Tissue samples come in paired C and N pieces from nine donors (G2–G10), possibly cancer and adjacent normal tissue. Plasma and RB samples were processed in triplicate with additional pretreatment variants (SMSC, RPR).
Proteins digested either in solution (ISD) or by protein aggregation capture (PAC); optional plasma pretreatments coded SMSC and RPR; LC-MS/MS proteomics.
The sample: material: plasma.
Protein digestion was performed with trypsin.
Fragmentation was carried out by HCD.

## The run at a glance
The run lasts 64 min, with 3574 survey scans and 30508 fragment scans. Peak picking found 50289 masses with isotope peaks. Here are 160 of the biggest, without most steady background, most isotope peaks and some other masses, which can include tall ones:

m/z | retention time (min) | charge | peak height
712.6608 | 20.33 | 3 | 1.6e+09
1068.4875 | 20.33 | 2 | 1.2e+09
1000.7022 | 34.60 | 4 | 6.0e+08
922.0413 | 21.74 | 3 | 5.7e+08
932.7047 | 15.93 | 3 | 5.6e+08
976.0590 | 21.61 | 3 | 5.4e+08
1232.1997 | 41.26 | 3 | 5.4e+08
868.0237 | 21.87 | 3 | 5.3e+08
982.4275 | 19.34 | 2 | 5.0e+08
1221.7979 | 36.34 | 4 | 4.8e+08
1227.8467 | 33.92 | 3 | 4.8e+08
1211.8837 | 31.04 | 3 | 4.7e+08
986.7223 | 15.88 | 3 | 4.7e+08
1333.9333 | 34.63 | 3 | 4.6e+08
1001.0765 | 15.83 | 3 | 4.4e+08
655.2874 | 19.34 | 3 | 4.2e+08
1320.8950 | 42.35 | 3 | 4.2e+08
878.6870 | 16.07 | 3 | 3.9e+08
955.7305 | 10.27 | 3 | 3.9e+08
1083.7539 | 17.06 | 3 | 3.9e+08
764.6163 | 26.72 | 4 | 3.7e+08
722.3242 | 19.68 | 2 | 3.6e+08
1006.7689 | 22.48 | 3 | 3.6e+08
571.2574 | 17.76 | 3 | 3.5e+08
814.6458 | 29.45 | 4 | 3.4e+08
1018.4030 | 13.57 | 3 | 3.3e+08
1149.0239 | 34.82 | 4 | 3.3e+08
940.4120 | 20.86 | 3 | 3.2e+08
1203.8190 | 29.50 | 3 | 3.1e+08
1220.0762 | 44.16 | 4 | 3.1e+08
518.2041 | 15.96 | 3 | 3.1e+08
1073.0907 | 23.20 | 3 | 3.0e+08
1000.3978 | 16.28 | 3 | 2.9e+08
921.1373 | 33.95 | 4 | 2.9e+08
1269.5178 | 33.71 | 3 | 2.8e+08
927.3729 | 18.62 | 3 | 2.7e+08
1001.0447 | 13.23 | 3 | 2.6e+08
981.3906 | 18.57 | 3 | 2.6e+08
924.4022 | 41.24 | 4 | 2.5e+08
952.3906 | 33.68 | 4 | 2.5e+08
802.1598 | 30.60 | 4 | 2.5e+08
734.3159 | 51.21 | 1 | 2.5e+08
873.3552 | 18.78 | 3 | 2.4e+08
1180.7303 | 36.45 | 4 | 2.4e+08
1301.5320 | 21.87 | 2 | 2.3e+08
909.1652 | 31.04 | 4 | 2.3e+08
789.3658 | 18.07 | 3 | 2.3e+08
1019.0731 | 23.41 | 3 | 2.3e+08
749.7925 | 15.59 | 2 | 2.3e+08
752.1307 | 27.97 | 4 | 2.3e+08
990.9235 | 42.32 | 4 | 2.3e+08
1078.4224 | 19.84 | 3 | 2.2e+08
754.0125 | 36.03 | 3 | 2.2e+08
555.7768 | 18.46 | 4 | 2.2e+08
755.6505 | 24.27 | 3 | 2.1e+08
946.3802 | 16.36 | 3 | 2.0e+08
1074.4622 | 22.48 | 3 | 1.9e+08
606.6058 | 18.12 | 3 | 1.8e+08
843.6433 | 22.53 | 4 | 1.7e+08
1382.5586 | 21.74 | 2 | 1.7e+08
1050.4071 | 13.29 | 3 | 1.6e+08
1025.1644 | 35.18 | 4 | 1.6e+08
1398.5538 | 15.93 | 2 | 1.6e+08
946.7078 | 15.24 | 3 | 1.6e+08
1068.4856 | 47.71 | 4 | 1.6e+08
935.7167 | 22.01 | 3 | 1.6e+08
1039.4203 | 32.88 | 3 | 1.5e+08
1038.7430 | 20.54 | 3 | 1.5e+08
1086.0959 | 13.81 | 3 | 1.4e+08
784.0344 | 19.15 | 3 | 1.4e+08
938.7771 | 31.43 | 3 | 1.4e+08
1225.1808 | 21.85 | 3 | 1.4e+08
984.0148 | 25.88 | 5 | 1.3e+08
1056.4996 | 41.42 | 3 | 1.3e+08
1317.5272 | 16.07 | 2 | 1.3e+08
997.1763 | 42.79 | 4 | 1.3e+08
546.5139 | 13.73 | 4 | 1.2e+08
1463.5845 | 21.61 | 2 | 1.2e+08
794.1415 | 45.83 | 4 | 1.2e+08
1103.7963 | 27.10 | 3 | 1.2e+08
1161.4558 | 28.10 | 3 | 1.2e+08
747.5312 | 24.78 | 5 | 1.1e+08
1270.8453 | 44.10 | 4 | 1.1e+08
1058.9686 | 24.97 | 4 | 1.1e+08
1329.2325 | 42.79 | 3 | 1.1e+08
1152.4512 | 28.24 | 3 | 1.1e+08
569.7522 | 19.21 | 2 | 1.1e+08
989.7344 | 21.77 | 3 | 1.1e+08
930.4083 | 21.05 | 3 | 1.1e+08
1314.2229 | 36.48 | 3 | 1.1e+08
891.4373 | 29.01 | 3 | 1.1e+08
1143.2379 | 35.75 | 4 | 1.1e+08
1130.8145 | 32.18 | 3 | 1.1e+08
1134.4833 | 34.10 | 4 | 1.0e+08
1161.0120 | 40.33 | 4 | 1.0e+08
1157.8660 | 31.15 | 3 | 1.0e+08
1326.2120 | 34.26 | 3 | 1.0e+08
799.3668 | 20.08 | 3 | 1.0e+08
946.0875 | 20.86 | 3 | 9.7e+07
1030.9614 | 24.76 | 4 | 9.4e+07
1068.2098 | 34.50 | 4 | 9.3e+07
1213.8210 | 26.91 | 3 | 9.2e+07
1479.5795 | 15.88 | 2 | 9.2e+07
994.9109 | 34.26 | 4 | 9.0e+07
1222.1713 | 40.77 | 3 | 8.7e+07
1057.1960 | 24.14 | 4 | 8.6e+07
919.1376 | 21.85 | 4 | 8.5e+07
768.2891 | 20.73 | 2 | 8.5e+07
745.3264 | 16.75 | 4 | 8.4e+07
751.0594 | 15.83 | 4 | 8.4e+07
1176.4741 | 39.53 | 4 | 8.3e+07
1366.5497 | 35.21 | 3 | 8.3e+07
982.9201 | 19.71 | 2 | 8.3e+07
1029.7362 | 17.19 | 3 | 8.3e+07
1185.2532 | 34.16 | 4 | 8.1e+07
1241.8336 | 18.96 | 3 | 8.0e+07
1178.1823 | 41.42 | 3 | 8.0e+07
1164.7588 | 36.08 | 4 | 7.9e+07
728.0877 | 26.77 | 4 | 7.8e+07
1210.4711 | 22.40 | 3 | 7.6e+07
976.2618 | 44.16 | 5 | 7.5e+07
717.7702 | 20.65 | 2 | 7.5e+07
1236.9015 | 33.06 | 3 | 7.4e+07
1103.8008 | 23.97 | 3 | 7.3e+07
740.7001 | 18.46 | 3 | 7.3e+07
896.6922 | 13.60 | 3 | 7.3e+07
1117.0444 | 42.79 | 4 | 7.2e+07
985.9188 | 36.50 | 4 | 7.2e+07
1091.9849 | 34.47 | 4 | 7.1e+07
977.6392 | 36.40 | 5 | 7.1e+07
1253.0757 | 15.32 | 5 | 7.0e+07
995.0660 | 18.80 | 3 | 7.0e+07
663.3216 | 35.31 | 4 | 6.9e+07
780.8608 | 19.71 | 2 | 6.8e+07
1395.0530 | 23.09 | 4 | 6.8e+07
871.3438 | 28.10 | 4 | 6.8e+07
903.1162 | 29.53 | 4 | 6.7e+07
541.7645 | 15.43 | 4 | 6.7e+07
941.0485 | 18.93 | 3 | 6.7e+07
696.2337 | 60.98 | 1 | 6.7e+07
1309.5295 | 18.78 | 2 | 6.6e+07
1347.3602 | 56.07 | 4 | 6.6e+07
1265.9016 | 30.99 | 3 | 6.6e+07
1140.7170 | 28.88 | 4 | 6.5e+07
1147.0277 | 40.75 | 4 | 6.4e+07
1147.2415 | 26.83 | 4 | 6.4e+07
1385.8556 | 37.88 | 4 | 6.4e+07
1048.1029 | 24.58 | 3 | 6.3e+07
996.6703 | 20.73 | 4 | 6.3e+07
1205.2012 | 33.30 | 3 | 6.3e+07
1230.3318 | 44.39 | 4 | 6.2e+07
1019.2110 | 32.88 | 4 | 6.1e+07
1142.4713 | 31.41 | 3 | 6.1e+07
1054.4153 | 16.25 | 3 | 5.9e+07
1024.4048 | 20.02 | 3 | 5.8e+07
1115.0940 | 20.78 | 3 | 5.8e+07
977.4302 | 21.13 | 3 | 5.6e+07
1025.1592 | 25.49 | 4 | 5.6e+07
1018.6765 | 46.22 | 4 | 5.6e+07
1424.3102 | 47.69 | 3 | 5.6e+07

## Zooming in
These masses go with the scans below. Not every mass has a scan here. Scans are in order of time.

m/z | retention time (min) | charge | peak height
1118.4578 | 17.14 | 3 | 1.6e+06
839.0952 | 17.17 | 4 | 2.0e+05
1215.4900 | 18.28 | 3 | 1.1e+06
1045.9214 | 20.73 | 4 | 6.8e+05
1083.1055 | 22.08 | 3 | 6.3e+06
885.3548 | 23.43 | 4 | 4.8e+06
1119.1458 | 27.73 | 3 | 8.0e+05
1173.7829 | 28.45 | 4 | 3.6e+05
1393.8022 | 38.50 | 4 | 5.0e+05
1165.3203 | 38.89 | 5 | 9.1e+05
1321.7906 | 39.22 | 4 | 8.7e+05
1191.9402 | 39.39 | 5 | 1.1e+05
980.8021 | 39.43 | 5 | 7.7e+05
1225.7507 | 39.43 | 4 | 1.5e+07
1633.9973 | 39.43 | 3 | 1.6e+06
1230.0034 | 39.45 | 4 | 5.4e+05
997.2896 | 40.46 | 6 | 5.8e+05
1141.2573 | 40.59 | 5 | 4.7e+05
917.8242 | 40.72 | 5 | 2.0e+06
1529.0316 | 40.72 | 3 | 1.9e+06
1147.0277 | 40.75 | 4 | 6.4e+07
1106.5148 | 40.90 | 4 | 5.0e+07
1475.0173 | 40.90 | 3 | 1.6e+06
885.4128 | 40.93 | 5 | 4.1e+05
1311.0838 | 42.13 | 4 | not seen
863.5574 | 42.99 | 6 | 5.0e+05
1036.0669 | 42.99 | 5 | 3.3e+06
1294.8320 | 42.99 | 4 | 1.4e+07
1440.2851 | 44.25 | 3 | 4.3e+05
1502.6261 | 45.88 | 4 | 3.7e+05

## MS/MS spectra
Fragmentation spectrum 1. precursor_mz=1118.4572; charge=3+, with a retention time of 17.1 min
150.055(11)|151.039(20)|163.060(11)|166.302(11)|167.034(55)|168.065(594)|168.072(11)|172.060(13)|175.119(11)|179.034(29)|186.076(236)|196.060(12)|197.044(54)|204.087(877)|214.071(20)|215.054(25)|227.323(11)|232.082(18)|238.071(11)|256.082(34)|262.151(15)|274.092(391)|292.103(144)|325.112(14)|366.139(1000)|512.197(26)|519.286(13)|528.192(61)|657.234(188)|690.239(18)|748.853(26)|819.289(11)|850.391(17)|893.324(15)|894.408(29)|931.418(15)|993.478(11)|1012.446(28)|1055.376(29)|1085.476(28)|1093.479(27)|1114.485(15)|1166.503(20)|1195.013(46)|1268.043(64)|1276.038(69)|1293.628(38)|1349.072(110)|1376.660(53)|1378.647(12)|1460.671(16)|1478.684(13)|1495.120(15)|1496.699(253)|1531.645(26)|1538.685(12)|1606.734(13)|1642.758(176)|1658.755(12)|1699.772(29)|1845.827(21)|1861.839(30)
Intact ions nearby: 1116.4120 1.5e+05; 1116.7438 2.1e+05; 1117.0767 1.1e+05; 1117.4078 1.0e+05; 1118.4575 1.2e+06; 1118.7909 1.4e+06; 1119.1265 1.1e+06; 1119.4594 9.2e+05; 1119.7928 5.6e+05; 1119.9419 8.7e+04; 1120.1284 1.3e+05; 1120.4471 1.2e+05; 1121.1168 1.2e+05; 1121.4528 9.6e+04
Fragment matches: 175.119 y1 +R | 262.151 y2 +S | 519.286 y5 +ASV | 894.408 y8 +SC(+57.02)Q | 993.478 y9 +V | 168.065 oxonium HexNAc-2H2O | 186.076 oxonium HexNAc-H2O | 204.087 oxonium HexNAc | 274.092 oxonium NeuAc-H2O | 292.103 oxonium NeuAc | 366.139 oxonium HexHexNAc | 512.197 oxonium HexHexNAcFuc | 528.192 oxonium Hex2HexNAc | 657.234 oxonium HexHexNAcNeuAc | 748.853 Y1(2+) | 850.391 Y2(2+) | 931.418 Y3(2+) | 1012.446 Y4(2+) | 1093.479 Y5(2+) | 1293.628 Y0 | 1496.699 Y1 | 1642.758 Y1+Fuc | 1699.772 Y2 | 1845.827 Y2+Fuc | 1861.839 Y3
Top candidate: VSN(+2059.73)VSC(+57.02)QASVSR
Confidence in the match: fairly confident
Competing matches: -

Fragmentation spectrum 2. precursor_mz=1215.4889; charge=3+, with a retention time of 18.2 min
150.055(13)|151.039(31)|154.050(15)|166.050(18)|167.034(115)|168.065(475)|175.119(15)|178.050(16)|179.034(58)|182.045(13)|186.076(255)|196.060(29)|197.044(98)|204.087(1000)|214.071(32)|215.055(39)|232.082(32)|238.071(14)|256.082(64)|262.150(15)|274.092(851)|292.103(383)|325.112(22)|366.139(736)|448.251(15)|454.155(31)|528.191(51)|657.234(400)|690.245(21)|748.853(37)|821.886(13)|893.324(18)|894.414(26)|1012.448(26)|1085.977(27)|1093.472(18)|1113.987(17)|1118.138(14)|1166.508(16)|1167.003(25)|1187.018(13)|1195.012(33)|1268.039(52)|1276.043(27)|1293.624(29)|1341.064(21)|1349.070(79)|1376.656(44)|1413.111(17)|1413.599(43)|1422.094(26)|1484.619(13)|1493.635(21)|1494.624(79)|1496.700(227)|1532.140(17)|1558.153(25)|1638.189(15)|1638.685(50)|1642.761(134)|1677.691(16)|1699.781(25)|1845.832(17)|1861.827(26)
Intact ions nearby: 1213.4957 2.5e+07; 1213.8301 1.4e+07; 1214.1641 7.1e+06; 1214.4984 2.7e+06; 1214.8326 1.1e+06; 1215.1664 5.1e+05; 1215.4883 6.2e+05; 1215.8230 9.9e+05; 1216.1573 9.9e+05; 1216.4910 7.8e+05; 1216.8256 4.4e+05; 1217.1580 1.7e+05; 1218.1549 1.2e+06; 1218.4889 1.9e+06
Fragment matches: 175.119 y1 +R | 262.150 y2 +S | 448.251 y4 +SV | 894.414 y8 | 168.065 oxonium HexNAc-2H2O | 186.076 oxonium HexNAc-H2O | 204.087 oxonium HexNAc | 274.092 oxonium NeuAc-H2O | 292.103 oxonium NeuAc | 366.139 oxonium HexHexNAc | 528.191 oxonium Hex2HexNAc | 657.234 oxonium HexHexNAcNeuAc | 748.853 Y1(2+) | 821.886 Y1+Fuc(2+) | 1012.448 Y4(2+) | 1093.472 Y5(2+) | 1293.624 Y0 | 1496.700 Y1 | 1642.761 Y1+Fuc | 1699.781 Y2 | 1845.832 Y2+Fuc | 1861.827 Y3
Top candidate: VSN(+2350.83)VSC(+57.02)QASVSR
Confidence in the match: fairly confident
Competing matches: -

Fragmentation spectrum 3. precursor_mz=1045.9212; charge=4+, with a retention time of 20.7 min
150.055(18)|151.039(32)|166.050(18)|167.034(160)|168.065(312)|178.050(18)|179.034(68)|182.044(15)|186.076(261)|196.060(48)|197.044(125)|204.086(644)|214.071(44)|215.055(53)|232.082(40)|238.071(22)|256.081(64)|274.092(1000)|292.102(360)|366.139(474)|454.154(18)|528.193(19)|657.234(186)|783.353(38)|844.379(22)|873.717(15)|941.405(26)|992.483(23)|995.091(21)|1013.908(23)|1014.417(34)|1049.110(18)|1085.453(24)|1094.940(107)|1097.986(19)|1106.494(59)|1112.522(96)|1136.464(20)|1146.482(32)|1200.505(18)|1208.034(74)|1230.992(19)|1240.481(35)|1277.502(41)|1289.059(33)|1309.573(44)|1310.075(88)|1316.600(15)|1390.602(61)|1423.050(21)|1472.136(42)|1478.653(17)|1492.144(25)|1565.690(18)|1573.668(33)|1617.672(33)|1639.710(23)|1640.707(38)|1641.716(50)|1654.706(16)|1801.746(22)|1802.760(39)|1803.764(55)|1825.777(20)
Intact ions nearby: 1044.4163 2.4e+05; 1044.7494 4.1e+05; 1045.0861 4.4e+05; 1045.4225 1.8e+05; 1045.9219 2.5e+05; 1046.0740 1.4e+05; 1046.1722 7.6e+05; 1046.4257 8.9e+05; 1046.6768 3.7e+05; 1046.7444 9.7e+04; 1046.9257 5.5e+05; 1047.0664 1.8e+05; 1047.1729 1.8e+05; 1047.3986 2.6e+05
Fragment matches: none made
Top candidate: no confident match

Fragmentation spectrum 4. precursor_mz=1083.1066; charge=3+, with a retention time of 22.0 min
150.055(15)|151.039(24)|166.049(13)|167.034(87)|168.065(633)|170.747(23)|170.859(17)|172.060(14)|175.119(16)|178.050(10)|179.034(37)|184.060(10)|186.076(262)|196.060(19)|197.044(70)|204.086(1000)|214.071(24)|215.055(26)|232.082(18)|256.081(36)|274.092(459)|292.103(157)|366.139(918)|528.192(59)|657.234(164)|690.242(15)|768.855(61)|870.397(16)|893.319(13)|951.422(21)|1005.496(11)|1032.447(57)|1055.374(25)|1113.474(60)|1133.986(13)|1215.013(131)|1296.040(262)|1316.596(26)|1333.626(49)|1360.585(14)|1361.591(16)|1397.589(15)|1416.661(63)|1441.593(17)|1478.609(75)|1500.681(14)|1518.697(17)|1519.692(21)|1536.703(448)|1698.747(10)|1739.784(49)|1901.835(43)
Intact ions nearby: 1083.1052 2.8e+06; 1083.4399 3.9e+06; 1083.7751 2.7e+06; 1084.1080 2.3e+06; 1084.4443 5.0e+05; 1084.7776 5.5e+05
Fragment matches: none made
Top candidate: none found

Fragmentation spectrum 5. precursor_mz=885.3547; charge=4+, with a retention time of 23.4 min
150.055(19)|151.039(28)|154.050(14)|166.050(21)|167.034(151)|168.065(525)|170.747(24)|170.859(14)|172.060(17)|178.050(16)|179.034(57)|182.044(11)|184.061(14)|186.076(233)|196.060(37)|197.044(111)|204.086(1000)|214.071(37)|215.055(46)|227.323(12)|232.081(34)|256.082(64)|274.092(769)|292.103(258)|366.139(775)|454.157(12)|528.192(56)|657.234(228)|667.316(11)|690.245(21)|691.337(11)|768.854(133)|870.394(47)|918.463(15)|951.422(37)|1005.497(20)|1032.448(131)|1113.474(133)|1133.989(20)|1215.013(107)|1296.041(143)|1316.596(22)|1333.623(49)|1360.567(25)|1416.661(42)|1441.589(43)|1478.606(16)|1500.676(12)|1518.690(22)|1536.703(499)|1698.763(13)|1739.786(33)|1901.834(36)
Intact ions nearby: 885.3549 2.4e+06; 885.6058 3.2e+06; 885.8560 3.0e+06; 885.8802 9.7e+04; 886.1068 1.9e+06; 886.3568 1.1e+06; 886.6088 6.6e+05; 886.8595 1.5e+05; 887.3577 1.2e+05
Fragment matches: none made
Top candidate: none found

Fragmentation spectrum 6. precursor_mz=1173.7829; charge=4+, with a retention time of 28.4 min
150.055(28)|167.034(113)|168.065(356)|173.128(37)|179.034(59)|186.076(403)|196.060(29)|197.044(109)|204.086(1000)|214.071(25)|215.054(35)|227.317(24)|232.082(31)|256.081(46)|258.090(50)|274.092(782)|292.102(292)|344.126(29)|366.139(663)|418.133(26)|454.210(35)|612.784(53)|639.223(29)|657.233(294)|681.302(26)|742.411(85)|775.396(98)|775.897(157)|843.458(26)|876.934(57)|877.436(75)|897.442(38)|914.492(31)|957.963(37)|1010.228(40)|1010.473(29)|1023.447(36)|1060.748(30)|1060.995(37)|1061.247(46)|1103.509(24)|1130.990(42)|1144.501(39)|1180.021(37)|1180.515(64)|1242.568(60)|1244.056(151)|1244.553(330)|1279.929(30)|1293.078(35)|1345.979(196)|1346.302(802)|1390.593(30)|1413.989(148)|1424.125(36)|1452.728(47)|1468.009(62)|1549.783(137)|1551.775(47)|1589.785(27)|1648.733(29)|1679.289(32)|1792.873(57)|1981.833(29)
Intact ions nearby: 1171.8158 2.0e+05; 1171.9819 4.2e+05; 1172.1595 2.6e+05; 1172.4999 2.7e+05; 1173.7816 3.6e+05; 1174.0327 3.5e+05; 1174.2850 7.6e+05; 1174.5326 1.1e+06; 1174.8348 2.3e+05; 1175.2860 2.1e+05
Fragment matches: none made
Top candidate: unidentified

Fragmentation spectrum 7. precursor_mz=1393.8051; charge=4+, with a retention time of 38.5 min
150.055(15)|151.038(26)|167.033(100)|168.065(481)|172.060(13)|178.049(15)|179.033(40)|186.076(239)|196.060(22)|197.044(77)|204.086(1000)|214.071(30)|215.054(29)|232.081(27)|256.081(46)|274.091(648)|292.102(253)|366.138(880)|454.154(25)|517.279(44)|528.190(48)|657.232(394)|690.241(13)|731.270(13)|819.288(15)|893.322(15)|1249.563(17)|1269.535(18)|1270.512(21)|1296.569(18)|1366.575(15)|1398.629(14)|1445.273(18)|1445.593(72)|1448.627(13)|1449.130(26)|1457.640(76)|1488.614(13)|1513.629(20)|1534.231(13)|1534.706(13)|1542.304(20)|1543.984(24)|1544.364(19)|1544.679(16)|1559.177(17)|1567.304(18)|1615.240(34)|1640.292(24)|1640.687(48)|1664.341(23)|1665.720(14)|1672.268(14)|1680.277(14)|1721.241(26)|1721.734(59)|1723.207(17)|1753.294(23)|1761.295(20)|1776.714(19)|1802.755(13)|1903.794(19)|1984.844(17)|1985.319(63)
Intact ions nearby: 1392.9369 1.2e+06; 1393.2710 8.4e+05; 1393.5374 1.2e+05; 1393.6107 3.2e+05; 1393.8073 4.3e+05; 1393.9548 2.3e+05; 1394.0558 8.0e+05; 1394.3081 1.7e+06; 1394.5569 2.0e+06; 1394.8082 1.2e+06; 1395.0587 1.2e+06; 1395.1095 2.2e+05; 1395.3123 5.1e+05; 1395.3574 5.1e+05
Fragment matches: none made
Top candidate: not identified

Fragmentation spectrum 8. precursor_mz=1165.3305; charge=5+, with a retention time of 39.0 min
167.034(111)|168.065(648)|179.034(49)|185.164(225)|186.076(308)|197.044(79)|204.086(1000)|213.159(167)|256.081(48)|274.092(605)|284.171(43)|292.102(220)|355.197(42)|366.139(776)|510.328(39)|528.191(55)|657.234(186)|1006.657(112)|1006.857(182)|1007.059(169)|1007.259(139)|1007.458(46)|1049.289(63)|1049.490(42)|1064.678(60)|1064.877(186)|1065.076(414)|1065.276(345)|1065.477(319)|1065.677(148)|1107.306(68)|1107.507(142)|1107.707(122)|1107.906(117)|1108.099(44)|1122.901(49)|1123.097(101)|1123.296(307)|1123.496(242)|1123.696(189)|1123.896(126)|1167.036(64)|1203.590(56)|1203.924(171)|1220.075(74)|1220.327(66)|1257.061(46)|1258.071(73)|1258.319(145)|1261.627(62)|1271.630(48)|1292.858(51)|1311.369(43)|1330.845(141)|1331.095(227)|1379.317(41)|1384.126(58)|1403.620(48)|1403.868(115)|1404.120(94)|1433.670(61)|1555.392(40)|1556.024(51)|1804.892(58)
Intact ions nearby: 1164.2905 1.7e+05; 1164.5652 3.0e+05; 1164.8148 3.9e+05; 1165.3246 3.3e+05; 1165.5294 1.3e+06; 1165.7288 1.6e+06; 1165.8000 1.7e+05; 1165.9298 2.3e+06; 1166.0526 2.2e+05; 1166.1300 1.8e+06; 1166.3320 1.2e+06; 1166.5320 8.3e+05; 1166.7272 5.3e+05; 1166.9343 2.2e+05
Fragment matches: none made
Top candidate: unknown

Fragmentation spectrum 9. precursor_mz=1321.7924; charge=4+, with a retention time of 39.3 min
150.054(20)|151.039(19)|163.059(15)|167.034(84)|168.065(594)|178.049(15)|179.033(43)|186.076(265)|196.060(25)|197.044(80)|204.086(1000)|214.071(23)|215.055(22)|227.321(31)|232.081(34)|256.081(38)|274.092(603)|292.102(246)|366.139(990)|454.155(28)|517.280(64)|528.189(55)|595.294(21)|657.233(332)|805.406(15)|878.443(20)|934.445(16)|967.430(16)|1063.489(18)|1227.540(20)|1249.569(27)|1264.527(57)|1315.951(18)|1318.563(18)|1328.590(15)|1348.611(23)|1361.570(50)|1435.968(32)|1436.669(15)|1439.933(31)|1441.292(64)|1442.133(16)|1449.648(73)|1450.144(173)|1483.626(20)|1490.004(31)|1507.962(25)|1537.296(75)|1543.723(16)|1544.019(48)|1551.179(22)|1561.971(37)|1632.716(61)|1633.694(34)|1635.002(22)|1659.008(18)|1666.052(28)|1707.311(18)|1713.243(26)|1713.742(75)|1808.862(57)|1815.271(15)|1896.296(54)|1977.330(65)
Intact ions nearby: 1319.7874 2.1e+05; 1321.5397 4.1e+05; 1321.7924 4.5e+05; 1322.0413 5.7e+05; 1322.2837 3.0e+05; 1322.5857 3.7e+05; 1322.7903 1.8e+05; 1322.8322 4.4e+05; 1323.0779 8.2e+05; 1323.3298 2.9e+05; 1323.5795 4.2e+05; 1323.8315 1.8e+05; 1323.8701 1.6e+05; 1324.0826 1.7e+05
Fragment matches: 517.280 y4 | 805.406 y6 +C(+57.02)K | 934.445 y7 +E | 1063.489 y8 +E | 1249.569 y9 +W | 1632.716 b14 | 168.065 oxonium HexNAc-2H2O | 186.076 oxonium HexNAc-H2O | 204.086 oxonium HexNAc | 366.139 oxonium HexHexNAc | 528.189 oxonium Hex2HexNAc | 1449.648 Y1(2+) | 1551.179 Y2(2+) | 1713.243 Y4(2+) | 1450.144 Y1(2+) iso1 | 1713.742 Y4(2+) iso1
Top candidate: ELPGVC(+57.02)NETMMALWEEC(+57.02)KPC(+57.02)LK with an N-glycan of about 2588 Da, composition not settled, taking the precursor as the M+1 isotope peak
Confidence in the match: fairly confident
Competing matches: -

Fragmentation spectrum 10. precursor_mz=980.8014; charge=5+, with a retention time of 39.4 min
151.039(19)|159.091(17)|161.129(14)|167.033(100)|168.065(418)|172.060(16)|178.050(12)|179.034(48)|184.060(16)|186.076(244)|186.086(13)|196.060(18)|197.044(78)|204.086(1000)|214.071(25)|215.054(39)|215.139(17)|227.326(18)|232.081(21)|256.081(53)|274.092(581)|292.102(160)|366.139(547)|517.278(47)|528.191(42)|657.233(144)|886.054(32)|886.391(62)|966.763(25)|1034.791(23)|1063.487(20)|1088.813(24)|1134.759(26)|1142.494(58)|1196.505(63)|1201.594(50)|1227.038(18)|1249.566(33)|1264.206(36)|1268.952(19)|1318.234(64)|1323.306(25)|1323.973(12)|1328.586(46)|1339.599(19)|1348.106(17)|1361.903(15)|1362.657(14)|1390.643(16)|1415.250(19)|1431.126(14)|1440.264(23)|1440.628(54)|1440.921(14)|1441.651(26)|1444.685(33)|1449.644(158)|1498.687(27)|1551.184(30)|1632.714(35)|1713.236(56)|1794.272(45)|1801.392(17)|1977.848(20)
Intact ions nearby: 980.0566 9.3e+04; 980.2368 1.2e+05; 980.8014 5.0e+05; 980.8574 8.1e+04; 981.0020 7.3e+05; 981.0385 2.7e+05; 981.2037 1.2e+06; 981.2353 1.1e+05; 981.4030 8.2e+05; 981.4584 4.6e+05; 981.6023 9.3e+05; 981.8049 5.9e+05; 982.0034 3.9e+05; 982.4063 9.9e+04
Fragment matches: 517.278 y4 | 1063.487 y8 | 1249.566 y9 +W | 1362.657 y10 +L | 1227.038 y20(2+) | 1632.714 b14 | 215.139 a2 | 168.065 oxonium HexNAc-2H2O | 186.076 oxonium HexNAc-H2O | 204.086 oxonium HexNAc | 274.092 oxonium NeuAc-H2O | 292.102 oxonium NeuAc | 366.139 oxonium HexHexNAc | 528.191 oxonium Hex2HexNAc | 657.233 oxonium HexHexNAcNeuAc | 966.763 Y1(3+) | 1142.494 Y4(3+) | 1196.505 Y5(3+) | 1348.106 Y0(2+) | 1449.644 Y1(2+) | 1551.184 Y2(2+) | 1713.236 Y4(2+) | 1794.272 Y5(2+) | 159.091 imm W
Top candidate: ELPGVC(+57.02)N(+2204.77)ETMMALWEEC(+57.02)KPC(+57.02)LK
Confidence in the match: fairly confident
Competing matches: -

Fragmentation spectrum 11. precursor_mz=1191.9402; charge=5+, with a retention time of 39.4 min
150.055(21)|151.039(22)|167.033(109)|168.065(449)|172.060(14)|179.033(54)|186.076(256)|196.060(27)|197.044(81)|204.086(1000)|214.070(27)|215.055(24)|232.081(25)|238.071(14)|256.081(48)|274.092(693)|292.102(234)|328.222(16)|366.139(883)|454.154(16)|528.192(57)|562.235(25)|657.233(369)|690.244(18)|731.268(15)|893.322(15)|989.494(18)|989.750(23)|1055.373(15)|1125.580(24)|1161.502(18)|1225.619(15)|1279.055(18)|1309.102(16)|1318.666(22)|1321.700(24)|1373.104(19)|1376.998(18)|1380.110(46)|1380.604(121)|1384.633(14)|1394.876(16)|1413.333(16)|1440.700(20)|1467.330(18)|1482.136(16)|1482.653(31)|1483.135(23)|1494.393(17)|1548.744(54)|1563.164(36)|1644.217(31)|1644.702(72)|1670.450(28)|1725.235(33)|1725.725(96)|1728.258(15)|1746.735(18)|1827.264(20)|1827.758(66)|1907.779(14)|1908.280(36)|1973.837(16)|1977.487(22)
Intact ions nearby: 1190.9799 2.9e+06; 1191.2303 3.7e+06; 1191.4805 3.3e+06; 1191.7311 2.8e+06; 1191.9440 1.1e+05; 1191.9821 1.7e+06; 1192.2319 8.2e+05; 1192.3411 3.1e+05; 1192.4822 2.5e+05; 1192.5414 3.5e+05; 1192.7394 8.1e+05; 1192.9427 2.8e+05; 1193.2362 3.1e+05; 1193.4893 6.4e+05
Fragment matches: none made
Top candidate: unknown

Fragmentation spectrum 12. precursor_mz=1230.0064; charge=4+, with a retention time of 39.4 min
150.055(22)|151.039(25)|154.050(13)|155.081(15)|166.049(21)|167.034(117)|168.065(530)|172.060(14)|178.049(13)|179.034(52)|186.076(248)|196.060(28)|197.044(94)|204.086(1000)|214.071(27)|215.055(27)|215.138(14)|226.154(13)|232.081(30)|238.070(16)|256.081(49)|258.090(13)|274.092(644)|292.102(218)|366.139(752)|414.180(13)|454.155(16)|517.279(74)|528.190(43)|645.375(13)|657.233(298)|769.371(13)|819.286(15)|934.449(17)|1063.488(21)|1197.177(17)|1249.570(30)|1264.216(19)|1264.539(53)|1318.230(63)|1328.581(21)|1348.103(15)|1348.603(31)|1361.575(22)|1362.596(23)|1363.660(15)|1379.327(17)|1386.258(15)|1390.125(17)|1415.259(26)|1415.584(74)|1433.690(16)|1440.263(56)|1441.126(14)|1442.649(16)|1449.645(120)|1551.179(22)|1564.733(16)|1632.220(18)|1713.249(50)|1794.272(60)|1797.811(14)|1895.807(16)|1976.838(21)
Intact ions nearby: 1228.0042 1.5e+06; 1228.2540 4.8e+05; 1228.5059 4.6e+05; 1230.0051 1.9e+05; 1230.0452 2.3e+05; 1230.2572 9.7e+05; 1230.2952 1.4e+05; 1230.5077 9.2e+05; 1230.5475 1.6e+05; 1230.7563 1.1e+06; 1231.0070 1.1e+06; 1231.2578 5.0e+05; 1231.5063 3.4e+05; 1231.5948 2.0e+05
Fragment matches: 517.279 y4 | 645.375 y5 +K | 934.449 y7 +EC(+57.02) | 1063.488 y8 +E | 1249.570 y9 +W | 1433.690 y11 +AL | 1564.733 y12 +M | 215.138 a2 | 168.065 oxonium HexNAc-2H2O | 186.076 oxonium HexNAc-H2O | 204.086 oxonium HexNAc | 274.092 oxonium NeuAc-H2O | 292.102 oxonium NeuAc | 366.139 oxonium HexHexNAc | 528.190 oxonium Hex2HexNAc | 657.233 oxonium HexHexNAcNeuAc | 1348.103 Y0(2+) | 1449.645 Y1(2+) | 1551.179 Y2(2+) | 1632.220 Y3(2+) | 1713.249 Y4(2+) | 1794.272 Y5(2+) | 155.081 PG internal | 226.154 KP internal | 258.090 PC(+57.02) internal | 414.180 PGVC(+57.02) internal | 1348.603 Y0(2+) iso1
Top candidate: ELPGVC(+57.02)NETMMALWEEC(+57.02)KPC(+57.02)LK, glycosylated (about 2222 Da of glycan, composition uncertain)
Confidence in the match: fairly confident
Competing matches: -

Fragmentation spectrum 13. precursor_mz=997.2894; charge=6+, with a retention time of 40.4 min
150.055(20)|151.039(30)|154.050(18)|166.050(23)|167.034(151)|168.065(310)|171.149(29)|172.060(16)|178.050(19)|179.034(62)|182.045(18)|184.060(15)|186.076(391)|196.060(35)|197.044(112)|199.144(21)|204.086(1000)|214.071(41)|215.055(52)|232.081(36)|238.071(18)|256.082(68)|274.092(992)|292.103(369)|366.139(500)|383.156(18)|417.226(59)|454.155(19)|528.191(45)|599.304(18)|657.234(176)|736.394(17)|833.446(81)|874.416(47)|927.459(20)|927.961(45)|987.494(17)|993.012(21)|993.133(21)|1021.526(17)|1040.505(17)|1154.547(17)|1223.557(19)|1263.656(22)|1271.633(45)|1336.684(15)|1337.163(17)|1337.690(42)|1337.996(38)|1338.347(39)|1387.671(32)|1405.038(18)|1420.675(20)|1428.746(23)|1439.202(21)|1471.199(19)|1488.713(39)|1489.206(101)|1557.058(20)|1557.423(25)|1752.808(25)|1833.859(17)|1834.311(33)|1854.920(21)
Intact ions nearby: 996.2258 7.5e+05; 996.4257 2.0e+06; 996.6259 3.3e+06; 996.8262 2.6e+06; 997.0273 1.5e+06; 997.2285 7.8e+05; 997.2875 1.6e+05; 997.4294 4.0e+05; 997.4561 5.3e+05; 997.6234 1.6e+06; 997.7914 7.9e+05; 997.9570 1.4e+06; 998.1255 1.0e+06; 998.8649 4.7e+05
Fragment matches: none made
Top candidate: no reliable match

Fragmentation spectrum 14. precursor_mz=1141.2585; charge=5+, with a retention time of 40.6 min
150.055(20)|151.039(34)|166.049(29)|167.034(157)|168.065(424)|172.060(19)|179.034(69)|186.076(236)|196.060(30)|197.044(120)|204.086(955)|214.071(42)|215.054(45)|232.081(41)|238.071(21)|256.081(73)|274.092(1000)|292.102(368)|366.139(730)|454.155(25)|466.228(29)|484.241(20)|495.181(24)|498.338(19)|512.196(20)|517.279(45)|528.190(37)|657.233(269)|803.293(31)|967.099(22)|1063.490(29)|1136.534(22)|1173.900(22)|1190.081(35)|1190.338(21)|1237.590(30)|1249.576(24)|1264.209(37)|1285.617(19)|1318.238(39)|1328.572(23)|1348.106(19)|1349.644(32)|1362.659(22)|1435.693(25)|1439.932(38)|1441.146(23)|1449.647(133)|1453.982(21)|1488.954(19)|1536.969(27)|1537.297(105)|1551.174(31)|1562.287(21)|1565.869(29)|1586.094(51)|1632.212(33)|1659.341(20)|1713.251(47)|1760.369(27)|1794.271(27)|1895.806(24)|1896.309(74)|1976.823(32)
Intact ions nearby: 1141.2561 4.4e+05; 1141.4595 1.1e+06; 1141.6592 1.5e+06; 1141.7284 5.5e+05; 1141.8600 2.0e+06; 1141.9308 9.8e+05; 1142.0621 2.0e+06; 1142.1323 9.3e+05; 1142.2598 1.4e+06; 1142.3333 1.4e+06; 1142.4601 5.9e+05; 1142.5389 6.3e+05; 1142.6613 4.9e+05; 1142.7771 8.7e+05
Fragment matches: none made
Top candidate: unassigned

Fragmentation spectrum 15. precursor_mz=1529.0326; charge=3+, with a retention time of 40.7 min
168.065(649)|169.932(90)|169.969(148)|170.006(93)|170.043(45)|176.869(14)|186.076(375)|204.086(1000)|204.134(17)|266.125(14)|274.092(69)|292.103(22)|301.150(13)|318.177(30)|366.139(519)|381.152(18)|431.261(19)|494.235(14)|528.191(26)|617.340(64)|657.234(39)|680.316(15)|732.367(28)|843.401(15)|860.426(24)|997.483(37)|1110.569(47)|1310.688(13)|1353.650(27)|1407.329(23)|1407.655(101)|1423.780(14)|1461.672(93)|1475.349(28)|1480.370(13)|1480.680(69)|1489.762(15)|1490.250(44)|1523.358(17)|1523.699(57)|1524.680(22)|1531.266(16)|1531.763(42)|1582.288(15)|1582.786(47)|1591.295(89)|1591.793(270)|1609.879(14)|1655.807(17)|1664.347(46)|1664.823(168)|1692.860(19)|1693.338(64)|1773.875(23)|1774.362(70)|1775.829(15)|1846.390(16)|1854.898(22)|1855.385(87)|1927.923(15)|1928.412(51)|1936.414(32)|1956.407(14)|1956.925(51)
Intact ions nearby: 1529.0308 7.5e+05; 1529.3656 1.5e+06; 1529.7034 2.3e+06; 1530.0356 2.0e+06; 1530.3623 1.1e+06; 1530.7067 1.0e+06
Fragment matches: 204.134 y2 +GK | 318.177 y3 +N | 431.261 y4 +L | 617.340 y5 +W | 732.367 y6 +D | 860.426 y7 +Q | 997.483 y8 +H | 1110.569 y9 +L | 1310.688 y11 +TV | 1423.780 y12 +L | 1609.879 y14 +SV | 301.150 y3-17 | 843.401 y7-17 | 168.065 oxonium HexNAc-2H2O | 186.076 oxonium HexNAc-H2O | 204.086 oxonium HexNAc | 366.139 oxonium HexHexNAc | 528.191 oxonium Hex2HexNAc | 1489.762 Y0(2+) | 1591.295 Y1(2+) | 1854.898 Y4(2+) | 266.125 HQ internal | 381.152 HQD internal | 494.235 LHQD internal | 1591.793 Y1(2+) iso1 | 1855.385 Y4(2+) iso1
Top candidate: EEQYN(+1606.59)STYRVVSVLTVLHQDWLNGK
Confidence in the match: fairly confident
Competing matches: -

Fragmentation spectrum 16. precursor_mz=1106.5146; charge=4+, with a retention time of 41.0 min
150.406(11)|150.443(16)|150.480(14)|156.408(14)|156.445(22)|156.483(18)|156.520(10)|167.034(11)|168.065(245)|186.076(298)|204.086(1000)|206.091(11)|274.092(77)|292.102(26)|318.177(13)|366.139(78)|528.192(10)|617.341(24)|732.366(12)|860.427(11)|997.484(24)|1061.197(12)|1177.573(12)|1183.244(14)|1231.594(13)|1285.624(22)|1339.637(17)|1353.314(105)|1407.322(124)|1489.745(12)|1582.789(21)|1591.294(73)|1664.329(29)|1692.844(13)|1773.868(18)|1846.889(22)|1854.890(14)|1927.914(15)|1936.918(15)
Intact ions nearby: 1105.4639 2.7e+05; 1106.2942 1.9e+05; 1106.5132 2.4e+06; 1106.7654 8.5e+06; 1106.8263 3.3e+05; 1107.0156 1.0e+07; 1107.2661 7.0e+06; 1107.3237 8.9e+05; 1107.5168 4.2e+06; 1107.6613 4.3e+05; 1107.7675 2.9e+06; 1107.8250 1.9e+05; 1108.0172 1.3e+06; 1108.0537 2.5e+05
Fragment matches: 318.177 y3 +NGK | 617.341 y5 +WL | 732.366 y6 +D | 860.427 y7 +Q | 997.484 y8 +H | 168.065 oxonium HexNAc-2H2O | 186.076 oxonium HexNAc-H2O | 204.086 oxonium HexNAc | 366.139 oxonium HexHexNAc | 528.192 oxonium Hex2HexNAc | 1061.197 Y1(3+) | 1177.573 Y2+Fuc(3+) | 1489.745 Y0(2+) | 1591.294 Y1(2+) | 1664.329 Y1+Fuc(2+) | 1692.844 Y2(2+) | 1773.868 Y3(2+) | 1854.890 Y4(2+)
Top candidate: EEQYNSTYRVVSVLTVLHQDWLNGK with an N-glycan of about 1445 Da, composition not settled
Confidence in the match: fairly confident
Competing matches: -

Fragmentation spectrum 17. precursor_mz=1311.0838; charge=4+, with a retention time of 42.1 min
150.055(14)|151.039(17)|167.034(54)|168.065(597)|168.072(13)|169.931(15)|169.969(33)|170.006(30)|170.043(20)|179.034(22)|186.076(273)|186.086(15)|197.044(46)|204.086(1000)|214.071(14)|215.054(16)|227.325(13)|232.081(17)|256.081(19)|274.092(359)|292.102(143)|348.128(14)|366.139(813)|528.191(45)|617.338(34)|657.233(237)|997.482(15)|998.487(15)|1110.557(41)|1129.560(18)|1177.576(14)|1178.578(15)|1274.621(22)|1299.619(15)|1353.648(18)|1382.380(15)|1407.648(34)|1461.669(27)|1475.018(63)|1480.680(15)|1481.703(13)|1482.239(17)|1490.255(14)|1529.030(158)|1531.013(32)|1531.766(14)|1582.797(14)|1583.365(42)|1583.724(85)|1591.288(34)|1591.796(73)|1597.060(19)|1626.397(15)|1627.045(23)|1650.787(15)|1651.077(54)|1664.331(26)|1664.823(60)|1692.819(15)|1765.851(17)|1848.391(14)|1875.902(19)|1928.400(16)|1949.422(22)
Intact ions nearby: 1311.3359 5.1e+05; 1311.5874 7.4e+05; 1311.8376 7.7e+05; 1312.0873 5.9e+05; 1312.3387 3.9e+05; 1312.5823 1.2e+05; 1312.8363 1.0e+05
Fragment matches: none made
Top candidate: unknown

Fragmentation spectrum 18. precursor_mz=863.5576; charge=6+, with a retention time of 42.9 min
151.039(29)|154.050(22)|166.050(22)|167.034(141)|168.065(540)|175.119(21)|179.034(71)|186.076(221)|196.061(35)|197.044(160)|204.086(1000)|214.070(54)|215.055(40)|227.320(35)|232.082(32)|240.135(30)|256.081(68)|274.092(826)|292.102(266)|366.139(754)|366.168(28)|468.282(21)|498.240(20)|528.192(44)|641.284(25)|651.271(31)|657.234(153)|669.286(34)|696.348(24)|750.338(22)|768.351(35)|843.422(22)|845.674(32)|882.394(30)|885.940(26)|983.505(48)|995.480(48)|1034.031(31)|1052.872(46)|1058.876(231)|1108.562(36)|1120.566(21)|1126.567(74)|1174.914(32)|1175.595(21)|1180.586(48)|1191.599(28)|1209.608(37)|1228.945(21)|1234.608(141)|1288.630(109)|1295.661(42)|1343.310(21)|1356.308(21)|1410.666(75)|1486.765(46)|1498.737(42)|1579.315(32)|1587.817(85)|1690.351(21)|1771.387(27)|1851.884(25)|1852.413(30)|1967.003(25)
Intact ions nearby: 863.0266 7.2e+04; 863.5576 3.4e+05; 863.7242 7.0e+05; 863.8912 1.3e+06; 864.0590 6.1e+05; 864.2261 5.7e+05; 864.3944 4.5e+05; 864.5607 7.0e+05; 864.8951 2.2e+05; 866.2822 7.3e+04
Fragment matches: 175.119 y1 +R | 696.348 y5 | 843.422 y6 +F | 1295.661 y10 | 669.286 b6 | 768.351 b7 +V | 882.394 b8 +N | 995.480 b9 +L | 498.240 b9(2+) | 1108.562 b10 +I | 1209.608 b11 +T | 1180.586 y9-18 | 651.271 b6-18 | 750.338 b7-18 | 1191.599 b11-18 | 641.284 a6 | 168.065 oxonium HexNAc-2H2O | 186.076 oxonium HexNAc-H2O | 204.086 oxonium HexNAc | 274.092 oxonium NeuAc-H2O | 292.102 oxonium NeuAc | 366.139 oxonium HexHexNAc | 528.192 oxonium Hex2HexNAc | 657.234 oxonium HexHexNAcNeuAc | 1058.876 Y1(3+) | 1126.567 Y2(3+) | 1234.608 Y4(3+) | 1587.817 Y1(2+) | 468.282 PLEK internal
Top candidate: ESVTDHVNLITPLEKPLQN(+2204.77)FTLC(+57.02)FR
Confidence in the match: fairly confident
Competing matches: -

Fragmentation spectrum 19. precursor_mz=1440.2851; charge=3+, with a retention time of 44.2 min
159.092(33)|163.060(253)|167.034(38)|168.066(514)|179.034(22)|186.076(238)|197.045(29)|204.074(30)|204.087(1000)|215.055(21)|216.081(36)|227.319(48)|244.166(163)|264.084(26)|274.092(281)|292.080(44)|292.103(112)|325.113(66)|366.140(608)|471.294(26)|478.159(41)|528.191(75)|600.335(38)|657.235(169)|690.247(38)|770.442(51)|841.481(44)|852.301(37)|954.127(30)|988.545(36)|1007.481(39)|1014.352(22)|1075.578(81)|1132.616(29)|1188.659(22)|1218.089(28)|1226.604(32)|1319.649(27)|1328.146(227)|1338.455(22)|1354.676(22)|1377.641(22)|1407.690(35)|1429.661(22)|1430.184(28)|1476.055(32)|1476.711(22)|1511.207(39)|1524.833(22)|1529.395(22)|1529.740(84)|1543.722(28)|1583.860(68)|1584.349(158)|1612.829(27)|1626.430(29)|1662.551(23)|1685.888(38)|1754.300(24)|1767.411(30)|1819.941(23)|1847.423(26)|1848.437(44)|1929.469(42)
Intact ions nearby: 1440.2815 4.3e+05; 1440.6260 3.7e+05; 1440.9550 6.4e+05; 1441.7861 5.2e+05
Fragment matches: 244.166 y2 +PK | 471.294 y4 +QV | 600.335 y5 +E | 770.442 y7 +GL | 841.481 y8 +A | 988.545 y9 +F | 1075.578 y10 +S | 1188.659 y11 +L | 292.080 b2 +C(+57.02)M | 478.159 b3 +W | 1377.641 b12 | 264.084 a2 | 168.066 oxonium HexNAc-2H2O | 186.076 oxonium HexNAc-H2O | 204.087 oxonium HexNAc | 366.140 oxonium HexHexNAc | 528.191 oxonium Hex2HexNAc | 1007.481 Y3(3+) | 1226.604 Y0(2+) | 1328.146 Y1(2+) | 159.092 imm W
Top candidate: C(+57.02)MWSSALNSLNLSFAGLEQVPK carrying about 1865 Da of N-glycan of unsettled composition, taking the precursor as the M+2 isotope peak
Confidence in the match: fairly confident
Competing matches: -

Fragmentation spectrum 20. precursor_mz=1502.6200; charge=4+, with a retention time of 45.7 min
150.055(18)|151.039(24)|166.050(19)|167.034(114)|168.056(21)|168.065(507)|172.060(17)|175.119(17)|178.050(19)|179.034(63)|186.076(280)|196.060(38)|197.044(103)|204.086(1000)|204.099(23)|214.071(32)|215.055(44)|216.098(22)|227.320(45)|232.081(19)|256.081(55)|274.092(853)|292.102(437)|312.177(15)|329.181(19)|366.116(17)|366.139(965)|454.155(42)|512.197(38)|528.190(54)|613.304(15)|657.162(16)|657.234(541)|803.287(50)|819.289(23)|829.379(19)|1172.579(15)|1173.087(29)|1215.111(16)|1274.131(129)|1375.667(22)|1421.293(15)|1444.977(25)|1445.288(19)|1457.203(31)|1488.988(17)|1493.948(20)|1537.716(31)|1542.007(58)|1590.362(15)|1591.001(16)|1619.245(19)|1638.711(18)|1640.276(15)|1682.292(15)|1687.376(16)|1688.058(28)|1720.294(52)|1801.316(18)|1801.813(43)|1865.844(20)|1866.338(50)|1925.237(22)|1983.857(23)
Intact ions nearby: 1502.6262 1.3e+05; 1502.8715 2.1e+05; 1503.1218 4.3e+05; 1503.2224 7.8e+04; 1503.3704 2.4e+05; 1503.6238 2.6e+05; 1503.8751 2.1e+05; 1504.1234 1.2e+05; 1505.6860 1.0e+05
Fragment matches: 175.119 y1 +R | 312.177 y2 +H | 613.304 y5 +SDV | 829.379 y7 +SE | 216.098 b2 +SQ | 329.181 b3 +I | 168.065 oxonium HexNAc-2H2O | 186.076 oxonium HexNAc-H2O | 204.086 oxonium HexNAc | 274.092 oxonium NeuAc-H2O | 292.102 oxonium NeuAc | 366.139 oxonium HexHexNAc | 512.197 oxonium HexHexNAcFuc | 528.190 oxonium Hex2HexNAc | 657.234 oxonium HexHexNAcNeuAc | 1172.579 Y0(2+) | 1274.131 Y1(2+) | 1375.667 Y2(2+) | 1537.716 Y4(2+) | 1173.087 Y0(2+) iso1
Top candidate: SQILEGLGFN(+3663.29)LTELSESDVHR
Confidence in the match: fairly confident
Competing matches: -

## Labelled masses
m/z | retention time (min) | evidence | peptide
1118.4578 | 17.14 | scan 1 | VSN(+2059.73)VSC(+57.02)QASVSR
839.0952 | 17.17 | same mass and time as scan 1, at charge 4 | VSN(+2059.73)VSC(+57.02)QASVSR
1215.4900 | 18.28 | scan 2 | VSN(+2350.83)VSC(+57.02)QASVSR
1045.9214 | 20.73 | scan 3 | unknown
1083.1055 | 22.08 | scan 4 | unknown
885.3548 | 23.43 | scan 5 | unknown
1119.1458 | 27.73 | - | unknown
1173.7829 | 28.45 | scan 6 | unknown
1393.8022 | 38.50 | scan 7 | unknown
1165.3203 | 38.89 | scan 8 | unknown
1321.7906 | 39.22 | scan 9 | ELPGVC(+57.02)NETMMALWEEC(+57.02)KPC(+57.02)LK carrying about 2588 Da of N-glycan of unsettled composition, taking the precursor as the M+1 isotope peak
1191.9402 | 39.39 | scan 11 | unknown
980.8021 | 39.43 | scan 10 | ELPGVC(+57.02)N(+2204.77)ETMMALWEEC(+57.02)KPC(+57.02)LK
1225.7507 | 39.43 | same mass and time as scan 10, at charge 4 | ELPGVC(+57.02)N(+2204.77)ETMMALWEEC(+57.02)KPC(+57.02)LK
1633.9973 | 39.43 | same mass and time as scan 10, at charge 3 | ELPGVC(+57.02)N(+2204.77)ETMMALWEEC(+57.02)KPC(+57.02)LK
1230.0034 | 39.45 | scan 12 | ELPGVC(+57.02)NETMMALWEEC(+57.02)KPC(+57.02)LK plus an N-glycan near 2222 Da; its composition is open
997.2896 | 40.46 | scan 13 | unknown
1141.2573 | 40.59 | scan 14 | unknown
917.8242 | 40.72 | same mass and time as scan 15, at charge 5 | EEQYN(+1606.59)STYRVVSVLTVLHQDWLNGK
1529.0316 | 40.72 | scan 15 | EEQYN(+1606.59)STYRVVSVLTVLHQDWLNGK
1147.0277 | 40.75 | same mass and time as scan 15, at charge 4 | EEQYN(+1606.59)STYRVVSVLTVLHQDWLNGK
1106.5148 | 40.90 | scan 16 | EEQYNSTYRVVSVLTVLHQDWLNGK plus an N-glycan near 1445 Da; its composition is open
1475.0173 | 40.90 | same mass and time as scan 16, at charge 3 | EEQYNSTYRVVSVLTVLHQDWLNGK carrying about 1445 Da of N-glycan of unsettled composition
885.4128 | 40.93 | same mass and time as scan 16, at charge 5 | EEQYNSTYRVVSVLTVLHQDWLNGK plus an N-glycan near 1445 Da; its composition is open
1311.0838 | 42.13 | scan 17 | unknown
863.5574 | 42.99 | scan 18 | ESVTDHVNLITPLEKPLQN(+2204.77)FTLC(+57.02)FR
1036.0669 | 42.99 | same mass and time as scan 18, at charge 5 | ESVTDHVNLITPLEKPLQN(+2204.77)FTLC(+57.02)FR
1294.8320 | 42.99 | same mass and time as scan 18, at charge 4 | ESVTDHVNLITPLEKPLQN(+2204.77)FTLC(+57.02)FR
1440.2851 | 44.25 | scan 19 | C(+57.02)MWSSALNSLNLSFAGLEQVPK, glycosylated (about 1865 Da of glycan, composition uncertain), taking the precursor as the M+2 isotope peak
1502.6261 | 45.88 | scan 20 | SQILEGLGFN(+3663.29)LTELSESDVHR